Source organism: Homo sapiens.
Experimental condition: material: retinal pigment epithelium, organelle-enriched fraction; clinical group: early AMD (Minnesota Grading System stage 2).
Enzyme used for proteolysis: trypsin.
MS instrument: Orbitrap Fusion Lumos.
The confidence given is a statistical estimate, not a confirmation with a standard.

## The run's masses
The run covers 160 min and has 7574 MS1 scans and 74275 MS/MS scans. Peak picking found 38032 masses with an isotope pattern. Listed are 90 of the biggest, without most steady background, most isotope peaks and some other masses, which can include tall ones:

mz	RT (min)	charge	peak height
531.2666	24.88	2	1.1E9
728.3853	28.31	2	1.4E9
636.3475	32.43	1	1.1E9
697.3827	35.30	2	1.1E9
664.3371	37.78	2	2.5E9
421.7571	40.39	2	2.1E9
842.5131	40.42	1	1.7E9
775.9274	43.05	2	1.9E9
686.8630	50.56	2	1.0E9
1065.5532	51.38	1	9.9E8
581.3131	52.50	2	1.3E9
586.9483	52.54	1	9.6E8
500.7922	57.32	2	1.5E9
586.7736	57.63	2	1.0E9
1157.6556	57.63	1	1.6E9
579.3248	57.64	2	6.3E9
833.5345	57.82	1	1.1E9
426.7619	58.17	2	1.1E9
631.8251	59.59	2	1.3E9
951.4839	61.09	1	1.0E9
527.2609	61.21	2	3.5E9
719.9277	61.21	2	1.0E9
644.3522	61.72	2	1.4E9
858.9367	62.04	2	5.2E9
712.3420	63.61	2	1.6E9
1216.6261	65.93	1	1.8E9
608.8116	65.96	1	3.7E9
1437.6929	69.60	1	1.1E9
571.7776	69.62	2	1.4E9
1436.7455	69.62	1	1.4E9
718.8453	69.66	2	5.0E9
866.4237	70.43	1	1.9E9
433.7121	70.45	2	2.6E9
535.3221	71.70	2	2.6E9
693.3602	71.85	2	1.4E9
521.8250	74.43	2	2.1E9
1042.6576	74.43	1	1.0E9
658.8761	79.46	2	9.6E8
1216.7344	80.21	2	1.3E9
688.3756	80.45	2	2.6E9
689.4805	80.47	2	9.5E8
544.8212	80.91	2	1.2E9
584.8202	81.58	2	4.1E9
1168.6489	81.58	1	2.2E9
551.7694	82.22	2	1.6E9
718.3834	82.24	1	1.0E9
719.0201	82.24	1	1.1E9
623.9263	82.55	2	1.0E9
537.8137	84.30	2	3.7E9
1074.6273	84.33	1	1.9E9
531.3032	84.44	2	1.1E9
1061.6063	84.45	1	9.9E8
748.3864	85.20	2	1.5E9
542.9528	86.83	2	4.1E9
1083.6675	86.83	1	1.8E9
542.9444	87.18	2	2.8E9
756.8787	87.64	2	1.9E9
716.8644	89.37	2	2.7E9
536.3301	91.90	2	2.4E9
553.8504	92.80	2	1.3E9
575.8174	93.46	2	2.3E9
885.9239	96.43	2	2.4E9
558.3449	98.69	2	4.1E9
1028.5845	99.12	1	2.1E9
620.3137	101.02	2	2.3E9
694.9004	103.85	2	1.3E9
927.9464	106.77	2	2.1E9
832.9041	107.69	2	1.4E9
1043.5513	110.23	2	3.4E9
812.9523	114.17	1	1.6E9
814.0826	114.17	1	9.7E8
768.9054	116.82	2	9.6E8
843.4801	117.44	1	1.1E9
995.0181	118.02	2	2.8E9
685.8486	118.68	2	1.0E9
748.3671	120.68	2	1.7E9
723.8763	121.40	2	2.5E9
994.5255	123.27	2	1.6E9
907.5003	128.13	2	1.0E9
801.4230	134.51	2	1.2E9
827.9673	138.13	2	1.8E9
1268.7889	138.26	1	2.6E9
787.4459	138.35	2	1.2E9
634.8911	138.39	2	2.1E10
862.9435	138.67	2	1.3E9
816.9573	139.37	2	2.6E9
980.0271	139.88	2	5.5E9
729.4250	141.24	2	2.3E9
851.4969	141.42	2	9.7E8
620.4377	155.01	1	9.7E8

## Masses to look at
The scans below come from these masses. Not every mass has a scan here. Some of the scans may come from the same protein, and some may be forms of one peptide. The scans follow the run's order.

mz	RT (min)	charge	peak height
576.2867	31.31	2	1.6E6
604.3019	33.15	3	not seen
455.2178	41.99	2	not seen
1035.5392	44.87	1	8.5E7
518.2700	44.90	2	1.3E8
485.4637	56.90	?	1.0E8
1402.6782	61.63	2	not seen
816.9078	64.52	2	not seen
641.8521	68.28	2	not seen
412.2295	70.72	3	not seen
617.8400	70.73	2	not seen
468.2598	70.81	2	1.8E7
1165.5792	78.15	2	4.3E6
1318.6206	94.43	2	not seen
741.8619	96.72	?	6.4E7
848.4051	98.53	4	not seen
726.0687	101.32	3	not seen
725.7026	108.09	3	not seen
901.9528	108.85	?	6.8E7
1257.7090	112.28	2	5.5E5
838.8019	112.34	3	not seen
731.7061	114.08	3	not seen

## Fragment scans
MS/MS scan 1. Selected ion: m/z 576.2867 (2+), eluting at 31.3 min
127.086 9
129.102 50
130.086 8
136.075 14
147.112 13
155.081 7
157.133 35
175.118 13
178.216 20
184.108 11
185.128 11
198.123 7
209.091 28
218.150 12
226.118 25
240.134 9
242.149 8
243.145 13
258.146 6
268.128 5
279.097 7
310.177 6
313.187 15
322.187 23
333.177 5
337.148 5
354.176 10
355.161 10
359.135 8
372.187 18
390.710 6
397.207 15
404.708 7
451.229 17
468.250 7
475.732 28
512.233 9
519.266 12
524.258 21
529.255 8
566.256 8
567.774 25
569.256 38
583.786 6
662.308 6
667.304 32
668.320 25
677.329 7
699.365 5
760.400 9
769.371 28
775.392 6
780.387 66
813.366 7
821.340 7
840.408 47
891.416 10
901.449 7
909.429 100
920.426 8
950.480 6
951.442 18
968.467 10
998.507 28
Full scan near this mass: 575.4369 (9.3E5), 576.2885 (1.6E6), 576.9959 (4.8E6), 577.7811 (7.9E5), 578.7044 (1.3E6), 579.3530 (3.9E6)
Top candidate: NKELTDEFR
Estimated confidence: near certain, 99%
Identified fragments:
127.086 9 none
129.102 50 none
130.086 8 none
136.075 14 none
147.112 13 none
155.081 7 none
157.133 35 none
175.118 13 y1
178.216 20 none
184.108 11 none
185.128 11 none
198.123 7 none
209.091 28 none
218.150 12 none
226.118 25 b2-NH3
240.134 9 none
242.149 8 none
243.145 13 b2
258.146 6 none
268.128 5 none
279.097 7 none
310.177 6 none
313.187 15 none
322.187 23 y2
333.177 5 none
337.148 5 none
354.176 10 b3-H2O
355.161 10 b3-NH3
359.135 8 none
372.187 18 b3
390.710 6 none
397.207 15 none
404.708 7 none
451.229 17 y3
468.250 7 none
475.732 28 none
512.233 9 none
519.266 12 y8(2+)
524.258 21 none
529.255 8 none
566.256 8 y4
567.774 25 parent-NH3(2+)
569.256 38 none
583.786 6 none
662.308 6 none
667.304 32 y5
668.320 25 none
677.329 7 none
699.365 5 none
760.400 9 none
769.371 28 none
775.392 6 none
780.387 66 y6
813.366 7 b7-NH3
821.340 7 none
840.408 47 none
891.416 10 y7-H2O
901.449 7 none
909.429 100 y7
920.426 8 none
950.480 6 none
951.442 18 none
968.467 10 none
998.507 28 none

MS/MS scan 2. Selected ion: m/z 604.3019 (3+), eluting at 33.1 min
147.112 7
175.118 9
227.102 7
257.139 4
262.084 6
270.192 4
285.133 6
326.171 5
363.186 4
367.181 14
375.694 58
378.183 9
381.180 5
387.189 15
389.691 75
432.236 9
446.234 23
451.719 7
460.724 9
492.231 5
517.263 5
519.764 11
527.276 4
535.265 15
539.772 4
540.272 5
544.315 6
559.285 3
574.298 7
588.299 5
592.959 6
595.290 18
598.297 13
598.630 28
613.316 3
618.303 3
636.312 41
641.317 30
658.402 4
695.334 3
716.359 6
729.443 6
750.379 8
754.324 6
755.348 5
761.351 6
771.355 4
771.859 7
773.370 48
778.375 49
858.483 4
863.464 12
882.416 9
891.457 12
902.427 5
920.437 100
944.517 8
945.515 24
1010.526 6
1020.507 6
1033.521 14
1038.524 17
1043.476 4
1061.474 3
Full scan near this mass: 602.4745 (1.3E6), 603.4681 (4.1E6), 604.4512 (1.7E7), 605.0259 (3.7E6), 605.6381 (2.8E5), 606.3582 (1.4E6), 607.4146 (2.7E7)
Top candidate: RLPC[+57.0215]NHIFHTSC[+57.0215]LR
Estimated confidence: near certain, 99%
Identified fragments:
147.112 7 none
175.118 9 y1
227.102 7 none
257.139 4 internal-FH-CO
262.084 6 none
270.192 4 b2
285.133 6 internal-FH
326.171 5 none
363.186 4 none
367.181 14 none
375.694 58 none
378.183 9 y6-H2O(2+)
381.180 5 b6-NH3(2+)
387.189 15 y6(2+)
389.691 75 b6(2+)
432.236 9 none
446.234 23 b7(2+)
451.719 7 y7-H2O(2+)
460.724 9 y7(2+)
492.231 5 none
517.263 5 y8(2+)
519.764 11 b8(2+)
527.276 4 b4
535.265 15 y4
539.772 4 none
540.272 5 none
544.315 6 none
559.285 3 none
574.298 7 none
588.299 5 b9(2+)
592.959 6 none
595.290 18 none
598.297 13 parent-H2O(3+)
598.630 28 parent-NH3(3+)
613.316 3 none
618.303 3 y5-H2O
636.312 41 y5
641.317 30 b5
658.402 4 none
695.334 3 none
716.359 6 none
729.443 6 none
750.379 8 a6
754.324 6 none
755.348 5 none
761.351 6 b6-NH3
771.355 4 y12(2+)
771.859 7 y12(2+)+i
773.370 48 y6
778.375 49 b6
858.483 4 none
863.464 12 a7
882.416 9 none
891.457 12 b7
902.427 5 y7-H2O
920.437 100 y7
944.517 8 none
945.515 24 none
1010.526 6 a8
1020.507 6 b8-H2O
1033.521 14 y8
1038.524 17 b8
1043.476 4 none
1061.474 3 none

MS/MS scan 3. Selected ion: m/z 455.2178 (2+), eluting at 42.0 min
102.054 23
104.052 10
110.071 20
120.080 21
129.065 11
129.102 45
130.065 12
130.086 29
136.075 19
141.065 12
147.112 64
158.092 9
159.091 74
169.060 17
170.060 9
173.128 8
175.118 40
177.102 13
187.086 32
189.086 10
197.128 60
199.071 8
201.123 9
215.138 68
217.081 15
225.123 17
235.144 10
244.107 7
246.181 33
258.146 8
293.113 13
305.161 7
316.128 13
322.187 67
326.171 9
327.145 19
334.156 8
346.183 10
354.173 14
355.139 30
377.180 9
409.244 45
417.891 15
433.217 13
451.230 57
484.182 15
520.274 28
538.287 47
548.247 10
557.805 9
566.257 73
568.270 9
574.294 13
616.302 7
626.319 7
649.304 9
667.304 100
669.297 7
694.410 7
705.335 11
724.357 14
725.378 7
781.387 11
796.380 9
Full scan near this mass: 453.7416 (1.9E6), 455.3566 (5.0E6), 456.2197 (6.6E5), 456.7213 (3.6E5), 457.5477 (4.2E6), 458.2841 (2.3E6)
Against scan 1, this peptide measures about 242.14 Da lighter. Recurring here: scan 1's y1, y2, y3, y4 and y5.
Top candidate: ELTDEFR
Estimated confidence: near certain, 99%
Identified fragments:
102.054 23 a1
104.052 10 none
110.071 20 none
120.080 21 Imm-F
129.065 11 none
129.102 45 none
130.065 12 none
130.086 29 none
136.075 19 none
141.065 12 none
147.112 64 none
158.092 9 y1-NH3
159.091 74 none
169.060 17 none
170.060 9 none
173.128 8 none
175.118 40 y1
177.102 13 none
187.086 32 none
189.086 10 none
197.128 60 none
199.071 8 none
201.123 9 none
215.138 68 a2
217.081 15 none
225.123 17 b2-H2O
235.144 10 none
244.107 7 none
246.181 33 none
258.146 8 none
293.113 13 none
305.161 7 y2-NH3
316.128 13 none
322.187 67 y2
326.171 9 b3-H2O
327.145 19 none
334.156 8 y5(2+)
346.183 10 none
354.173 14 none
355.139 30 none
377.180 9 none
409.244 45 none
417.891 15 none
433.217 13 y3-H2O
451.230 57 y3
484.182 15 none
520.274 28 none
538.287 47 none
548.247 10 y4-H2O
557.805 9 none
566.257 73 y4
568.270 9 none
574.294 13 none
616.302 7 none
626.319 7 none
649.304 9 none
667.304 100 y5
669.297 7 none
694.410 7 none
705.335 11 none
724.357 14 none
725.378 7 none
781.387 11 none
796.380 9 none

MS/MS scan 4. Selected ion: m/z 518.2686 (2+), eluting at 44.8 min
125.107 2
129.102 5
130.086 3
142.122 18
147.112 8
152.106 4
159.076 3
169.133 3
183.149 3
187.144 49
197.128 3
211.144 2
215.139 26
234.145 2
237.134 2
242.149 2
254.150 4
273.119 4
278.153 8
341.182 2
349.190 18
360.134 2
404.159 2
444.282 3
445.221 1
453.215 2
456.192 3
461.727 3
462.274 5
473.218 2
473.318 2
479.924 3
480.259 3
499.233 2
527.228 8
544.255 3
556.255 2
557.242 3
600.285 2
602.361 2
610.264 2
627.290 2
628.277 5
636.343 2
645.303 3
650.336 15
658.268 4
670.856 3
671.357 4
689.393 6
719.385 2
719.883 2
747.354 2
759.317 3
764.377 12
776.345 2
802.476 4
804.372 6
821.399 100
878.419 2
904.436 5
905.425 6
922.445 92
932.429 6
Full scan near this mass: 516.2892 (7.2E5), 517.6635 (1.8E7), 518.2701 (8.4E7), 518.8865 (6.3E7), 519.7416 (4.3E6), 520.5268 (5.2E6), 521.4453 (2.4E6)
Top candidate: ITGNMGLAMK
Estimated confidence: near certain, 99%
Identified fragments:
125.107 2 none
129.102 5 y1-H2O
130.086 3 y1-NH3
142.122 18 none
147.112 8 y1
152.106 4 none
159.076 3 internal-TG
169.133 3 none
183.149 3 none
187.144 49 a2
197.128 3 b2-H2O
211.144 2 none
215.139 26 b2
234.145 2 none
237.134 2 none
242.149 2 internal-GLA
254.150 4 b3-H2O
273.119 4 internal-TGN
278.153 8 y2
341.182 2 none
349.190 18 y3
360.134 2 internal-GNMG
404.159 2 internal-TGNM
444.282 3 none
445.221 1 none
453.215 2 y9-NH3(2+)
456.192 3 none
461.727 3 y9(2+)
462.274 5 y4
473.218 2 none
473.318 2 none
479.924 3 none
480.259 3 none
499.233 2 b5-H2O
527.228 8 none
544.255 3 none
556.255 2 b6-H2O
557.242 3 b6-NH3
600.285 2 none
602.361 2 none
610.264 2 none
627.290 2 none
628.277 5 none
636.343 2 none
645.303 3 none
650.336 15 y6
658.268 4 none
670.856 3 none
671.357 4 none
689.393 6 none
719.385 2 none
719.883 2 none
747.354 2 y7-NH3
759.317 3 none
764.377 12 y7
776.345 2 none
802.476 4 none
804.372 6 y8-NH3
821.399 100 y8
878.419 2 none
904.436 5 y9-H2O
905.425 6 y9-NH3
922.445 92 y9
932.429 6 none

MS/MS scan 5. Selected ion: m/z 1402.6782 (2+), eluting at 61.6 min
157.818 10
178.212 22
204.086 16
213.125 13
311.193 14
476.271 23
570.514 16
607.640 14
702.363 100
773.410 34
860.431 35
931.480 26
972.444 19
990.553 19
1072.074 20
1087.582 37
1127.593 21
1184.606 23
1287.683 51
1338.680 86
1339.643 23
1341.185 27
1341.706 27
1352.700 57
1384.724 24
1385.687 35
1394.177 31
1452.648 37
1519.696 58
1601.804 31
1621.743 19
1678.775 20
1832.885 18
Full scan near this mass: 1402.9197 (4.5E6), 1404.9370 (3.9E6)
Top candidate: SEEETSPLVTHQNPAGPVASAPELESK
Estimated confidence: very likely, 90%
Identified fragments:
157.818 10 none
178.212 22 none
204.086 16 none
213.125 13 none
311.193 14 none
476.271 23 y4
570.514 16 none
607.640 14 none
702.363 100 y6
773.410 34 y7
860.431 35 y8
931.480 26 y9
972.444 19 b9
990.553 19 none
1072.074 20 none
1087.582 37 none
1127.593 21 y11
1184.606 23 y12
1287.683 51 none
1338.680 86 none
1339.643 23 none
1341.185 27 none
1341.706 27 none
1352.700 57 y14
1384.724 24 none
1385.687 35 none
1394.177 31 parent-NH3(2+)
1452.648 37 b13
1519.696 58 none
1601.804 31 none
1621.743 19 none
1678.775 20 none
1832.885 18 y18

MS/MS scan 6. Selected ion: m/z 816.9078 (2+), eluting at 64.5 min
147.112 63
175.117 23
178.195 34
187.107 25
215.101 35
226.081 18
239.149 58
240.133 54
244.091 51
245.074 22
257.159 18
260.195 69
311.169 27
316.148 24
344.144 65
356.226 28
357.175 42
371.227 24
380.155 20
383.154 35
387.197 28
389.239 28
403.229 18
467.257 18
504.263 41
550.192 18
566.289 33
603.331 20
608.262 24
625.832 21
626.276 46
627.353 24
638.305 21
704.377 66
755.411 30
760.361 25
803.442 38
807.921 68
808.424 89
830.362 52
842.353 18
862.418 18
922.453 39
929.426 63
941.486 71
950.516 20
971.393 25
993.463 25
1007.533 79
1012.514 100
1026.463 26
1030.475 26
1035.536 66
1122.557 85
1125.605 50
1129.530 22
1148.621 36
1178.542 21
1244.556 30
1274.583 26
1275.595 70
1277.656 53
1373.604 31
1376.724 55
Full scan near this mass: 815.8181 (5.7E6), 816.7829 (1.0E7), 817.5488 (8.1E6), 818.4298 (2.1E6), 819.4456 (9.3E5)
Top candidate: IDGD[-18.0106]KDGFVTVDELK
Estimated confidence: toss-up, 45%
Other contenders: ID[-18.0106]GDKDGFVTVDELK - toss-up, 45%
Identified fragments under the best match:
147.112 63 y1
175.117 23 none
178.195 34 none
187.107 25 none
215.101 35 none
226.081 18 none
239.149 58 none
240.133 54 none
244.091 51 none
245.074 22 none
257.159 18 none
260.195 69 y2
311.169 27 none
316.148 24 internal-TVD
344.144 65 internal-VDE
356.226 28 none
357.175 42 none
371.227 24 y3-H2O
380.155 20 none
383.154 35 b4
387.197 28 none
389.239 28 y3
403.229 18 none
467.257 18 none
504.263 41 y4
550.192 18 none
566.289 33 none
603.331 20 y5
608.262 24 b6-H2O
625.832 21 y11(2+)
626.276 46 b6
627.353 24 none
638.305 21 none
704.377 66 y6
755.411 30 none
760.361 25 y14(2+)
803.442 38 y7
807.921 68 none
808.424 89 none
830.362 52 b8
842.353 18 none
862.418 18 none
922.453 39 none
929.426 63 b9
941.486 71 none
950.516 20 y8
971.393 25 none
993.463 25 none
1007.533 79 y9
1012.514 100 none
1026.463 26 none
1030.475 26 b10
1035.536 66 none
1122.557 85 y10
1125.605 50 none
1129.530 22 b11
1148.621 36 none
1178.542 21 none
1244.556 30 b12
1274.583 26 none
1275.595 70 none
1277.656 53 none
1373.604 31 b13
1376.724 55 none

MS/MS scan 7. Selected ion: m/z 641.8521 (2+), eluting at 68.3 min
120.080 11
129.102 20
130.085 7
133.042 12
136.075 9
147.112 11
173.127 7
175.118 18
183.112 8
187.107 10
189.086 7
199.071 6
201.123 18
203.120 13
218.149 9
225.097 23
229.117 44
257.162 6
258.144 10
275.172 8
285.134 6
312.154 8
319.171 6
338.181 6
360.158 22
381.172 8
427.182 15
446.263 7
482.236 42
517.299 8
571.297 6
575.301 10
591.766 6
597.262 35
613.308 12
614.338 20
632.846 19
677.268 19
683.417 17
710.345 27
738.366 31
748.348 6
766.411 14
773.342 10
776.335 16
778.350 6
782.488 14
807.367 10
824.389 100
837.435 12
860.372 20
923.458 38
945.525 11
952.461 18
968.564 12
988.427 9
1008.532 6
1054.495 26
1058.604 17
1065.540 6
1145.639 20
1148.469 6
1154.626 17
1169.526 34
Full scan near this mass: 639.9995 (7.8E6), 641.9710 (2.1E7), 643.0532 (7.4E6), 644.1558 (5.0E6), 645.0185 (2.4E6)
Top candidate: HSLSLLDLEQK
Estimated confidence: near certain, 99%
Identified fragments:
120.080 11 none
129.102 20 y1-H2O
130.085 7 y1-NH3
133.042 12 none
136.075 9 none
147.112 11 y1
173.127 7 none
175.118 18 none
183.112 8 none
187.107 10 none
189.086 7 none
199.071 6 none
201.123 18 none
203.120 13 none
218.149 9 none
225.097 23 b2
229.117 44 none
257.162 6 y2-H2O
258.144 10 y2-NH3
275.172 8 y2
285.134 6 none
312.154 8 none
319.171 6 none
338.181 6 b3
360.158 22 none
381.172 8 none
427.182 15 none
446.263 7 none
482.236 42 none
517.299 8 y4
571.297 6 none
575.301 10 none
591.766 6 none
597.262 35 none
613.308 12 none
614.338 20 none
632.846 19 parent-H2O(2+)
677.268 19 none
683.417 17 none
710.345 27 none
738.366 31 none
748.348 6 none
766.411 14 b7
773.342 10 none
776.335 16 none
778.350 6 none
782.488 14 none
807.367 10 none
824.389 100 none
837.435 12 none
860.372 20 none
923.458 38 none
945.525 11 y8
952.461 18 none
968.564 12 none
988.427 9 none
1008.532 6 b9
1054.495 26 none
1058.604 17 y9
1065.540 6 none
1145.639 20 y10
1148.469 6 none
1154.626 17 none
1169.526 34 none
Probably mixed in: IDMVNLDGSYR (2+, m/z 641.81): y1 (175.118), b2 (229.117), b3 (360.158), y4 (482.236), y5 (597.262), y6 (710.345), y7 (824.389), y8 (923.458), y9 (1054.495), y10 (1169.526)

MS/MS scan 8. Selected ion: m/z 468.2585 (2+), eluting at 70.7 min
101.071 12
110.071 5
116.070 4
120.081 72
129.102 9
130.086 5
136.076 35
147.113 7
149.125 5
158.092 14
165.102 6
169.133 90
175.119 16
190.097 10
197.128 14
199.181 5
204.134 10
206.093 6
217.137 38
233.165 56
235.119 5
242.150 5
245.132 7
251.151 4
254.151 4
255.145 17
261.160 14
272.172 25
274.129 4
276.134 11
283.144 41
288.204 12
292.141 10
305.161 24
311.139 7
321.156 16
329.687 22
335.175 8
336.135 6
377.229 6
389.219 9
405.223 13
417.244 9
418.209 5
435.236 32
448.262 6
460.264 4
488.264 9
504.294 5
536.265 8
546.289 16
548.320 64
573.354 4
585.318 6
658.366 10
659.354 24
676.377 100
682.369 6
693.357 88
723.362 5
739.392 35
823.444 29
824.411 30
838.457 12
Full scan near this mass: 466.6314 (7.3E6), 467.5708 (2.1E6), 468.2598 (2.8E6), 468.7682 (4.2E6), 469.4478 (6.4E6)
Top candidate: PVGPHIMGK
Estimated confidence: near certain, 98%
Identified fragments:
101.071 12 none
110.071 5 Imm-H
116.070 4 none
120.081 72 none
129.102 9 y1-H2O
130.086 5 y1-NH3
136.076 35 none
147.113 7 y1
149.125 5 none
158.092 14 none
165.102 6 none
169.133 90 a2
175.119 16 none
190.097 10 none
197.128 14 b2
199.181 5 none
204.134 10 y2
206.093 6 none
217.137 38 none
233.165 56 none
235.119 5 none
242.150 5 none
245.132 7 none
251.151 4 none
254.151 4 b3
255.145 17 none
261.160 14 none
272.172 25 none
274.129 4 none
276.134 11 none
283.144 41 none
288.204 12 none
292.141 10 none
305.161 24 none
311.139 7 none
321.156 16 none
329.687 22 none
335.175 8 y3
336.135 6 none
377.229 6 none
389.219 9 none
405.223 13 none
417.244 9 none
418.209 5 none
435.236 32 none
448.262 6 y4
460.264 4 a5
488.264 9 b5
504.294 5 none
536.265 8 none
546.289 16 none
548.320 64 none
573.354 4 none
585.318 6 y5
658.366 10 none
659.354 24 none
676.377 100 none
682.369 6 y6
693.357 88 none
723.362 5 none
739.392 35 y7
823.444 29 none
824.411 30 none
838.457 12 y8

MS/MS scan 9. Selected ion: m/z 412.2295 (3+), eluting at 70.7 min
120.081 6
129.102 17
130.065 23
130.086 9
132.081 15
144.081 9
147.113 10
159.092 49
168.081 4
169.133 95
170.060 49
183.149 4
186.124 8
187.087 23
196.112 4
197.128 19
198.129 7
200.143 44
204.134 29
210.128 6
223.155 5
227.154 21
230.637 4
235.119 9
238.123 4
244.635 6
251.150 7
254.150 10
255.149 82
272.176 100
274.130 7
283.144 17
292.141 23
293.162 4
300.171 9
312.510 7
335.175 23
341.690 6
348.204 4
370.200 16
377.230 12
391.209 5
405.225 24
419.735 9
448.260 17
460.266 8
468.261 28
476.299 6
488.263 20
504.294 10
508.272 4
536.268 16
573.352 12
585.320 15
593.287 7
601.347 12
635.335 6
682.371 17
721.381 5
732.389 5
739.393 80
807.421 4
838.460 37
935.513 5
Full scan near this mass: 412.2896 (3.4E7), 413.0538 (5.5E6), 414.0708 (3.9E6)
Compared with scan 8, the neutral mass is about 299.16 Da heavier. Shared peaks include scan 8's y1, y2, y3, y4, y5, y6, y7 and y8.
Top candidate: WLPVGPHIMGK
Estimated confidence: near certain, 99%
Identified fragments:
120.081 6 none
129.102 17 y1-H2O
130.065 23 none
130.086 9 y1-NH3
132.081 15 none
144.081 9 none
147.113 10 y1
159.092 49 Imm-W
168.081 4 none
169.133 95 none
170.060 49 none
183.149 4 none
186.124 8 y2-H2O
187.087 23 none
196.112 4 none
197.128 19 none
198.129 7 none
200.143 44 none
204.134 29 y2
210.128 6 none
223.155 5 none
227.154 21 none
230.637 4 none
235.119 9 none
238.123 4 none
244.635 6 none
251.150 7 none
254.150 10 internal-PVG
255.149 82 none
272.176 100 a2
274.130 7 none
283.144 17 none
292.141 23 internal-GPH
293.162 4 y5(2+)
300.171 9 b2
312.510 7 y9(3+)
335.175 23 y3
341.690 6 y6(2+)
348.204 4 internal-PHI
370.200 16 y7(2+)
377.230 12 none
391.209 5 internal-VGPH
405.225 24 internal-GPHI
419.735 9 y8(2+)
448.260 17 y4
460.266 8 none
468.261 28 y9(2+)
476.299 6 none
488.263 20 internal-PVGPH
504.294 10 none
508.272 4 none
536.268 16 internal-PHIMG
573.352 12 none
585.320 15 y5
593.287 7 none
601.347 12 internal-PVGPHI
635.335 6 none
682.371 17 y6
721.381 5 none
732.389 5 none
739.393 80 y7
807.421 4 none
838.460 37 y8
935.513 5 y9

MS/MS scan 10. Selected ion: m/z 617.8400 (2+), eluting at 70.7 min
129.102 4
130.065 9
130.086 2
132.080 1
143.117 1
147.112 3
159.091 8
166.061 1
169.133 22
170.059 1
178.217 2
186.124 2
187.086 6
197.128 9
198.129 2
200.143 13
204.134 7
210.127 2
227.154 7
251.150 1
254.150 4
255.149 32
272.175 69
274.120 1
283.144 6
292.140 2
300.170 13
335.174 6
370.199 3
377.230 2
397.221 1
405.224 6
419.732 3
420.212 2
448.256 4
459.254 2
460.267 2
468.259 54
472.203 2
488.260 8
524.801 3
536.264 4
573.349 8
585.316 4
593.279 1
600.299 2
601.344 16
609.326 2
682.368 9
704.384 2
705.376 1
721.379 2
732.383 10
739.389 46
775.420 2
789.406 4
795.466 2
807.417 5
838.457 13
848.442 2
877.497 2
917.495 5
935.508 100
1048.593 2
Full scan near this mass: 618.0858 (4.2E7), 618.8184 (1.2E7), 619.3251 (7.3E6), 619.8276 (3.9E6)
The same neutral mass as scan 9, in a different charge state and at about the same time. Shared peaks include that scan's y5, y6, y7, y7(2+), y8, y8(2+), y9 and y9(2+).
Top candidate: WLPVGPHIMGK
Estimated confidence: near certain, 99%
Identified fragments:
129.102 4 y1-H2O
130.065 9 none
130.086 2 y1-NH3
132.080 1 none
143.117 1 none
147.112 3 y1
159.091 8 Imm-W
166.061 1 none
169.133 22 internal-PV-CO
170.059 1 none
178.217 2 none
186.124 2 y2-H2O
187.086 6 none
197.128 9 internal-PV
198.129 2 none
200.143 13 none
204.134 7 y2
210.127 2 none
227.154 7 none
251.150 1 internal-HI
254.150 4 internal-PVG
255.149 32 none
272.175 69 a2
274.120 1 none
283.144 6 none
292.140 2 internal-GPH
300.170 13 b2
335.174 6 y3
370.199 3 y7(2+)
377.230 2 none
397.221 1 b3
405.224 6 internal-GPHI
419.732 3 y8(2+)
420.212 2 none
448.256 4 y4
459.254 2 none
460.267 2 none
468.259 54 y9(2+)
472.203 2 none
488.260 8 internal-PVGPH
524.801 3 y10(2+)
536.264 4 internal-PHIMG
573.349 8 none
585.316 4 y5
593.279 1 none
600.299 2 none
601.344 16 internal-PVGPHI
609.326 2 parent-NH3(2+)
682.368 9 y6
704.384 2 none
705.376 1 none
721.379 2 none
732.383 10 none
739.389 46 y7
775.420 2 none
789.406 4 none
795.466 2 none
807.417 5 none
838.457 13 y8
848.442 2 none
877.497 2 none
917.495 5 none
935.508 100 y9
1048.593 2 y10

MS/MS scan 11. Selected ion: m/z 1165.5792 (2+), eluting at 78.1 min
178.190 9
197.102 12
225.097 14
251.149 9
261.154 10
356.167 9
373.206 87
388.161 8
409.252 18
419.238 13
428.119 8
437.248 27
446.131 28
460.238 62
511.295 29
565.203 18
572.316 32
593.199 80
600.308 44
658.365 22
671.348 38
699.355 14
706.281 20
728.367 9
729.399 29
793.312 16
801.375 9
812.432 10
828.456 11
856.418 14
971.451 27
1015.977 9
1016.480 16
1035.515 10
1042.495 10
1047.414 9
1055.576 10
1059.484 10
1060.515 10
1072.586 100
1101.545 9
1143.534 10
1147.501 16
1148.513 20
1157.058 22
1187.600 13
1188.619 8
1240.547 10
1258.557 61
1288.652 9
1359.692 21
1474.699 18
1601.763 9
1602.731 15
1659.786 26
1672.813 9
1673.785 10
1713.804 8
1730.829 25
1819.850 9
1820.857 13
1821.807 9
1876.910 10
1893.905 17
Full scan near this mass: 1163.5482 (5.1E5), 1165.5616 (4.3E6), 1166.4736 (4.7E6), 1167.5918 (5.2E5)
Top candidate: VISHYAGQDATDPFVAFHINK
Estimated confidence: near certain, 99%
Identified fragments:
178.190 9 none
197.102 12 internal-SH-CO
225.097 14 internal-SH
251.149 9 internal-HI
261.154 10 y2
356.167 9 internal-AFH
373.206 87 none
388.161 8 internal-SHY
409.252 18 a4
419.238 13 b4-H2O
428.119 8 none
437.248 27 b4
446.131 28 none
460.238 62 none
511.295 29 y4
565.203 18 none
572.316 32 a5
593.199 80 none
600.308 44 b5
658.365 22 y5
671.348 38 b6
699.355 14 internal-PFVAFH
706.281 20 none
728.367 9 b7
729.399 29 y6
793.312 16 none
801.375 9 b15(2+)
812.432 10 none
828.456 11 y7
856.418 14 b8
971.451 27 b9
1015.977 9 y18(2+)
1016.480 16 y18(2+)+i
1035.515 10 b19(2+)
1042.495 10 b10
1047.414 9 none
1055.576 10 y9-NH3
1059.484 10 y19(2+)
1060.515 10 none
1072.586 100 y9
1101.545 9 none
1143.534 10 b11
1147.501 16 none
1148.513 20 none
1157.058 22 parent-NH3(2+)
1187.600 13 y10
1188.619 8 none
1240.547 10 b12-H2O
1258.557 61 b12
1288.652 9 y11
1359.692 21 y12
1474.699 18 y13
1601.763 9 b15
1602.731 15 none
1659.786 26 y15
1672.813 9 none
1673.785 10 none
1713.804 8 y16-NH3
1730.829 25 y16
1819.850 9 b17
1820.857 13 b17+i
1821.807 9 none
1876.910 10 none
1893.905 17 y17

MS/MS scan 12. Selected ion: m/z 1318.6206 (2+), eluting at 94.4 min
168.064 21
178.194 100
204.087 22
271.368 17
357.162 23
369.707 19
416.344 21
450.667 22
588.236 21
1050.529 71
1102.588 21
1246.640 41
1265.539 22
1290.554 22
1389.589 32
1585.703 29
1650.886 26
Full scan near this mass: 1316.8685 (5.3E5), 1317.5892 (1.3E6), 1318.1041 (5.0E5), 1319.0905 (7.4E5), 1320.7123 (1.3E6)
Top candidate: TNVSYSAAHEDDVPVPGMAISFEAK via the M+1 peak
Estimated confidence: toss-up, 60%
Identified fragments:
168.064 21 none
178.194 100 none
204.087 22 none
271.368 17 none
357.162 23 none
369.707 19 none
416.344 21 none
450.667 22 none
588.236 21 none
1050.529 71 y10
1102.588 21 none
1246.640 41 y12
1265.539 22 none
1290.554 22 none
1389.589 32 b13
1585.703 29 b15
1650.886 26 none

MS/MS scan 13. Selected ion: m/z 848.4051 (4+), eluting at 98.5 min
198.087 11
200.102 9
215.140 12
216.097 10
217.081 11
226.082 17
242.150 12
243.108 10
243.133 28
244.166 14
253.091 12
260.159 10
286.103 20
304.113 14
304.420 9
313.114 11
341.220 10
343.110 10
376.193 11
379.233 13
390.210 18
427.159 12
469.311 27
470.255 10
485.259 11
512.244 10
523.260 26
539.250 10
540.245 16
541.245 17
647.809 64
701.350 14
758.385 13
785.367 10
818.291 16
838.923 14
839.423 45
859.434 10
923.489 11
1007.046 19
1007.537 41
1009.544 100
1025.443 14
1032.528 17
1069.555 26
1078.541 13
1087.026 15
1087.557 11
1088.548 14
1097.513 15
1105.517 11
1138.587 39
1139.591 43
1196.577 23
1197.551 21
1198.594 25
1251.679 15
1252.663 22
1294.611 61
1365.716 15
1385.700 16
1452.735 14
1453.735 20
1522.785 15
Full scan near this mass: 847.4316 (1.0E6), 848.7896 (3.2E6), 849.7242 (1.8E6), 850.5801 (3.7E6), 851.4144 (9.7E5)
Top candidate: EAC[+57.0215]GEAEAVATQC[+57.0215]PAPLIHSVEPLTGPVDGGTR via the M+1 peak
Estimated confidence: very likely, 85%
Identified fragments:
198.087 11 none
200.102 9 none
215.140 12 none
216.097 10 none
217.081 11 none
226.082 17 none
242.150 12 none
243.108 10 none
243.133 28 none
244.166 14 none
253.091 12 none
260.159 10 none
286.103 20 none
304.113 14 none
304.420 9 none
313.114 11 none
341.220 10 none
343.110 10 b3-H2O
376.193 11 none
379.233 13 none
390.210 18 y4
427.159 12 none
469.311 27 none
470.255 10 none
485.259 11 none
512.244 10 none
523.260 26 none
539.250 10 none
540.245 16 none
541.245 17 none
647.809 64 none
701.350 14 y7
758.385 13 y8
785.367 10 none
818.291 16 b8
838.923 14 none
839.423 45 none
859.434 10 y9
923.489 11 none
1007.046 19 y20(2+)
1007.537 41 none
1009.544 100 none
1025.443 14 none
1032.528 17 none
1069.555 26 y11
1078.541 13 y21-NH3(2+)
1087.026 15 none
1087.557 11 none
1088.548 14 none
1097.513 15 none
1105.517 11 none
1138.587 39 none
1139.591 43 none
1196.577 23 none
1197.551 21 none
1198.594 25 y12
1251.679 15 none
1252.663 22 none
1294.611 61 none
1365.716 15 none
1385.700 16 none
1452.735 14 none
1453.735 20 none
1522.785 15 none

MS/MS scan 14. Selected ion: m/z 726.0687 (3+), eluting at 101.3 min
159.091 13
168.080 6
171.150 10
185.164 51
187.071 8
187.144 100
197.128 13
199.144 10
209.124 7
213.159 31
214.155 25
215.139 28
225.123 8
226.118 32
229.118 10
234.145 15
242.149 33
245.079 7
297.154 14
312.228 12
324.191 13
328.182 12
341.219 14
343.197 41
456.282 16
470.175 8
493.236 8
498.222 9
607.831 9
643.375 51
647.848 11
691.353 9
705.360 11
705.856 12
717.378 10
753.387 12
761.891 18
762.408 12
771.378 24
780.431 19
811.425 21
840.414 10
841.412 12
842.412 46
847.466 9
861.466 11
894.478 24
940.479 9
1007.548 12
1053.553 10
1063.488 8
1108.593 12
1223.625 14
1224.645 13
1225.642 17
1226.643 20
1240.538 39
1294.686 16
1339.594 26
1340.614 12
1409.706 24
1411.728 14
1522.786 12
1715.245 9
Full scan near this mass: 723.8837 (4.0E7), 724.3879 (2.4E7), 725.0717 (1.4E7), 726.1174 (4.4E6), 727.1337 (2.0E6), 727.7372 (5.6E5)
Top candidate: TLQLVVLDADTINHPAQLSK
Estimated confidence: near certain, 99%
Identified fragments:
159.091 13 none
168.080 6 none
171.150 10 internal-VV-CO
185.164 51 internal-LV-CO
187.071 8 internal-DA
187.144 100 a2
197.128 13 b2-H2O
199.144 10 internal-VV
209.124 7 none
213.159 31 internal-LV
214.155 25 internal-LQ-CO
215.139 28 b2
225.123 8 none
226.118 32 none
229.118 10 internal-LD
234.145 15 y2
242.149 33 internal-LQ
245.079 7 none
297.154 14 internal-PAQ
312.228 12 internal-LVV
324.191 13 none
328.182 12 none
341.219 14 internal-QLV
343.197 41 b3
456.282 16 b4
470.175 8 none
493.236 8 none
498.222 9 none
607.831 9 none
643.375 51 y6
647.848 11 y12(2+)
691.353 9 none
705.360 11 y13(2+)
705.856 12 y13(2+)+i
717.378 10 none
753.387 12 y14-NH3(2+)
761.891 18 y14(2+)
762.408 12 none
771.378 24 none
780.431 19 y7
811.425 21 y15(2+)
840.414 10 none
841.412 12 none
842.412 46 none
847.466 9 none
861.466 11 none
894.478 24 y8
940.479 9 none
1007.548 12 y9
1053.553 10 none
1063.488 8 none
1108.593 12 y10
1223.625 14 y11
1224.645 13 none
1225.642 17 none
1226.643 20 none
1240.538 39 none
1294.686 16 y12
1339.594 26 none
1340.614 12 none
1409.706 24 y13
1411.728 14 none
1522.786 12 y14
1715.245 9 none

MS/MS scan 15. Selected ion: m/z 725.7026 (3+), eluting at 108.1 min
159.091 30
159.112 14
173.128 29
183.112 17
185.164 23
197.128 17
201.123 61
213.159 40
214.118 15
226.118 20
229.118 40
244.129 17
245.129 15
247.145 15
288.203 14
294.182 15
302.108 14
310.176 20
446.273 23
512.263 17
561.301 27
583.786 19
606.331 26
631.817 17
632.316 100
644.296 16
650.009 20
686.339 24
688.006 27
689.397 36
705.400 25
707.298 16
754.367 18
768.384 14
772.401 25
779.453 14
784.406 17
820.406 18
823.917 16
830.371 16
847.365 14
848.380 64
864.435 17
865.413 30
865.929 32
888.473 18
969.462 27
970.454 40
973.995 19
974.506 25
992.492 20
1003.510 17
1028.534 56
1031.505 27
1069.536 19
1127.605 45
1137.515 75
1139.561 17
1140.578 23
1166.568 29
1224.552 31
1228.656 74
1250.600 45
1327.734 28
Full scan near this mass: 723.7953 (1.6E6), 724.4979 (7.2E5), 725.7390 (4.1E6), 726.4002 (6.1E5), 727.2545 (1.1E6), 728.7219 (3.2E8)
Top candidate: IDGDKDGFVTVD[-18.0106]ELKDWIK
Estimated confidence: likely, 75%
Other contenders: IDGDKDGFVTVDE[-18.0106]LKDWIK - long shot, 10%
Identified fragments under the best match:
159.091 30 Imm-W
159.112 14 none
173.128 29 none
183.112 17 none
185.164 23 none
197.128 17 none
201.123 61 a2
213.159 40 none
214.118 15 none
226.118 20 none
229.118 40 b2
244.129 17 none
245.129 15 none
247.145 15 none
288.203 14 none
294.182 15 none
302.108 14 none
310.176 20 none
446.273 23 y3
512.263 17 none
561.301 27 y4
583.786 19 none
606.331 26 none
631.817 17 none
632.316 100 none
644.296 16 b6
650.009 20 none
686.339 24 none
688.006 27 y18(3+)
689.397 36 y5
705.400 25 none
707.298 16 none
754.367 18 none
768.384 14 none
772.401 25 none
779.453 14 none
784.406 17 none
820.406 18 none
823.917 16 y14(2+)
830.371 16 b8-H2O
847.365 14 none
848.380 64 b8
864.435 17 none
865.413 30 b16(2+)
865.929 32 none
888.473 18 none
969.462 27 none
970.454 40 none
973.995 19 y17(2+)
974.506 25 none
992.492 20 none
1003.510 17 none
1028.534 56 y8
1031.505 27 y18(2+)
1069.536 19 none
1127.605 45 y9
1137.515 75 none
1139.561 17 none
1140.578 23 none
1166.568 29 none
1224.552 31 none
1228.656 74 y10
1250.600 45 none
1327.734 28 y11

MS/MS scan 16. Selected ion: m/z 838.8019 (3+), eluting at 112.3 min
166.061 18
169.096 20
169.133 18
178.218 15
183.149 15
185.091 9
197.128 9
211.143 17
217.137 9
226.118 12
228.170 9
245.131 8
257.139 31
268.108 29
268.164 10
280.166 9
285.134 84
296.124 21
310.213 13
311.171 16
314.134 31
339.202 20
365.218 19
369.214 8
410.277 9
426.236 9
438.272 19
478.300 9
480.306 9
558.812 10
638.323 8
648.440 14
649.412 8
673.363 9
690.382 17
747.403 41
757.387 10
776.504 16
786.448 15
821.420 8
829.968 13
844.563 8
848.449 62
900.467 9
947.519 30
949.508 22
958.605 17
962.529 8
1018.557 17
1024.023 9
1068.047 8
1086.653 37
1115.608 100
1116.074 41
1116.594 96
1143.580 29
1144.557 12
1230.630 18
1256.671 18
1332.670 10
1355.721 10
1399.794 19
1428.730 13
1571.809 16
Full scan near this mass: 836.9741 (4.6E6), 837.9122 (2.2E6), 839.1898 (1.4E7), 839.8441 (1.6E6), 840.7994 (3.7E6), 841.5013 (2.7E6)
Top candidate: GAPLVKPLPVNPTDPAVTGPDIFAK
Estimated confidence: near certain, 99%
Identified fragments:
166.061 18 none
169.096 20 none
169.133 18 none
178.218 15 none
183.149 15 none
185.091 9 none
197.128 9 none
211.143 17 none
217.137 9 none
226.118 12 b3
228.170 9 none
245.131 8 none
257.139 31 none
268.108 29 none
268.164 10 internal-PAV
280.166 9 none
285.134 84 none
296.124 21 internal-PTD-H2O
310.213 13 internal-PLV
311.171 16 internal-PVN
314.134 31 internal-PTD
339.202 20 b4
365.218 19 y3
369.214 8 internal-PAVT
410.277 9 a5
426.236 9 internal-PAVTG
438.272 19 b5
478.300 9 y4
480.306 9 none
558.812 10 none
638.323 8 none
648.440 14 internal-PLVKPL
649.412 8 none
673.363 9 none
690.382 17 y6
747.403 41 y7
757.387 10 none
776.504 16 b8
786.448 15 none
821.420 8 y16(2+)
829.968 13 none
844.563 8 none
848.449 62 y8
900.467 9 none
947.519 30 y9
949.508 22 none
958.605 17 none
962.529 8 none
1018.557 17 y10
1024.023 9 none
1068.047 8 none
1086.653 37 none
1115.608 100 y11
1116.074 41 none
1116.594 96 none
1143.580 29 none
1144.557 12 none
1230.630 18 y12
1256.671 18 none
1332.670 10 none
1355.721 10 none
1399.794 19 b14
1428.730 13 y14
1571.809 16 none

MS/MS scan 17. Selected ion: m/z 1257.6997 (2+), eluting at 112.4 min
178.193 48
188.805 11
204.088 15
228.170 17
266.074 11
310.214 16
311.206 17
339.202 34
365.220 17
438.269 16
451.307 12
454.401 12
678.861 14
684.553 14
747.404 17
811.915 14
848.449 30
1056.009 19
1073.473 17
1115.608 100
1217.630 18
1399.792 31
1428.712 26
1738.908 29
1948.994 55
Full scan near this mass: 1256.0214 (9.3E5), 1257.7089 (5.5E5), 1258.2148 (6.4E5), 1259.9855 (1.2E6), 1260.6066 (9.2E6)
The same neutral mass as scan 16, in a different charge state and at about the same time. Shared peaks include scan 16's b4, b5, b14, y3, y7, y8, y11 and y14.
Top candidate: GAPLVKPLPVNPTDPAVTGPDIFAK
Estimated confidence: very likely, 90%
Identified fragments:
178.193 48 none
188.805 11 none
204.088 15 none
228.170 17 internal-VK
266.074 11 none
310.214 16 internal-PLV
311.206 17 a4
339.202 34 b4
365.220 17 y3
438.269 16 b5
451.307 12 none
454.401 12 none
678.861 14 none
684.553 14 none
747.404 17 y7
811.915 14 none
848.449 30 y8
1056.009 19 none
1073.473 17 none
1115.608 100 y11
1217.630 18 none
1399.792 31 b14
1428.712 26 y14
1738.908 29 y17
1948.994 55 none

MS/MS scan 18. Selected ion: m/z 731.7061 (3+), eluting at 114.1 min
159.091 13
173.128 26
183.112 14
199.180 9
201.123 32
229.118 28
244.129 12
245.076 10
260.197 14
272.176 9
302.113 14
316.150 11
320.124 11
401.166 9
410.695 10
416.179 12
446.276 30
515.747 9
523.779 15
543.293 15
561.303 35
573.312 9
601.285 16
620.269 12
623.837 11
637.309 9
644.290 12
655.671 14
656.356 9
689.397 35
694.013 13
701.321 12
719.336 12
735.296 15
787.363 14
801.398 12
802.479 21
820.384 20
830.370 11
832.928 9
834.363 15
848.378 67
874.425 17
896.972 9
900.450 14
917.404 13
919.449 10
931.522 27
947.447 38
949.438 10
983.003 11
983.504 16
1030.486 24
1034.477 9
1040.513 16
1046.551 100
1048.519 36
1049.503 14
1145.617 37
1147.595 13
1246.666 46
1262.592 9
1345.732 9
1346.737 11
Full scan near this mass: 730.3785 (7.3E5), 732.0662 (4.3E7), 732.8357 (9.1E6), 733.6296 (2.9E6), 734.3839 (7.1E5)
Top candidate: IDGDKDGFVTVDELKDWIK
Estimated confidence: near certain, 99%
Identified fragments:
159.091 13 Imm-W
173.128 26 none
183.112 14 none
199.180 9 none
201.123 32 a2
229.118 28 b2
244.129 12 internal-DK
245.076 10 internal-DE
260.197 14 y2
272.176 9 none
302.113 14 internal-DW
316.150 11 internal-TVD
320.124 11 internal-DGF
401.166 9 b4
410.695 10 none
416.179 12 b8-NH3(2+)
446.276 30 y3
515.747 9 b10-H2O(2+)
523.779 15 y8(2+)
543.293 15 y4-H2O
561.303 35 y4
573.312 9 y9(2+)
601.285 16 none
620.269 12 none
623.837 11 y10(2+)
637.309 9 none
644.290 12 b6
655.671 14 y17(3+)
656.356 9 none
689.397 35 y5
694.013 13 y18(3+)
701.321 12 none
719.336 12 none
735.296 15 none
787.363 14 none
801.398 12 none
802.479 21 y6
820.384 20 a8
830.370 11 b8-H2O
832.928 9 y14(2+)
834.363 15 none
848.378 67 b8
874.425 17 b16(2+)
896.972 9 y15(2+)
900.450 14 none
917.404 13 none
919.449 10 a9
931.522 27 y7
947.447 38 b9
949.438 10 none
983.003 11 y17(2+)
983.504 16 y17(2+)+i
1030.486 24 b10-H2O
1034.477 9 none
1040.513 16 y18(2+)
1046.551 100 y8
1048.519 36 none
1049.503 14 none
1145.617 37 y9
1147.595 13 none
1246.666 46 y10
1262.592 9 b12
1345.732 9 y11
1346.737 11 y11+i

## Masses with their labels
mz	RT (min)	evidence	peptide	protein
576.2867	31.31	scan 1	NKELTDEFR	FADS1
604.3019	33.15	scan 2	RLPC[+57.0215]NHIFHTSC[+57.0215]LR	SYVN1
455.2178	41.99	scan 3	ELTDEFR	FADS1
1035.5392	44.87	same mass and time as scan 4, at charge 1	ITGNMGLAMK	SCP2
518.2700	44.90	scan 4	ITGNMGLAMK	SCP2
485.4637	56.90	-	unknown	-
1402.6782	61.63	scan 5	SEEETSPLVTHQNPAGPVASAPELESK	SLC1A4
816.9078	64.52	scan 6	IDGD[-18.0106]KDGFVTVDELK (site uncertain)	CALU
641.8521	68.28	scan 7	HSLSLLDLEQK	PEX3
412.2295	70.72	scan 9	WLPVGPHIMGK	TMT1B
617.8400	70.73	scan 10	WLPVGPHIMGK	TMT1B
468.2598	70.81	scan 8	PVGPHIMGK	TMT1B
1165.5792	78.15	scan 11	VISHYAGQDATDPFVAFHINK	FADS1
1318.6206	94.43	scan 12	TNVSYSAAHEDDVPVPGMAISFEAK via the M+1 peak (uncertain)	CACNB2, if the peptide is right
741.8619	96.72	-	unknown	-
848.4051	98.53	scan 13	EAC[+57.0215]GEAEAVATQC[+57.0215]PAPLIHSVEPLTGPVDGGTR via the M+1 peak	PLXNB1
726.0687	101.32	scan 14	TLQLVVLDADTINHPAQLSK	CACNB2
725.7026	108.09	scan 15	IDGDKDGFVTVD[-18.0106]ELKDWIK (site uncertain)	CALU
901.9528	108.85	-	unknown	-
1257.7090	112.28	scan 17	GAPLVKPLPVNPTDPAVTGPDIFAK	PTPN23
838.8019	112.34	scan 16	GAPLVKPLPVNPTDPAVTGPDIFAK	PTPN23
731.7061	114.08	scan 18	IDGDKDGFVTVDELKDWIK	CALU

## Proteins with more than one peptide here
- Scans 1, 3 and 11: 3 peptides of Acyl-CoA (8-3)-desaturase (FADS1, O60427). These scans cover residues 58-78 and 105-113 of its 444 residues.
- Scans 6, 15 and 18: 2 peptides of Calumenin (CALU, O43852). These scans cover residues 80-98 of its 315 residues.
- Scans 8, 9 and 10: 2 peptides of Thiol S-methyltransferase TMT1B (TMT1B, Q6UX53). These scans cover residues 231-241 of its 244 residues.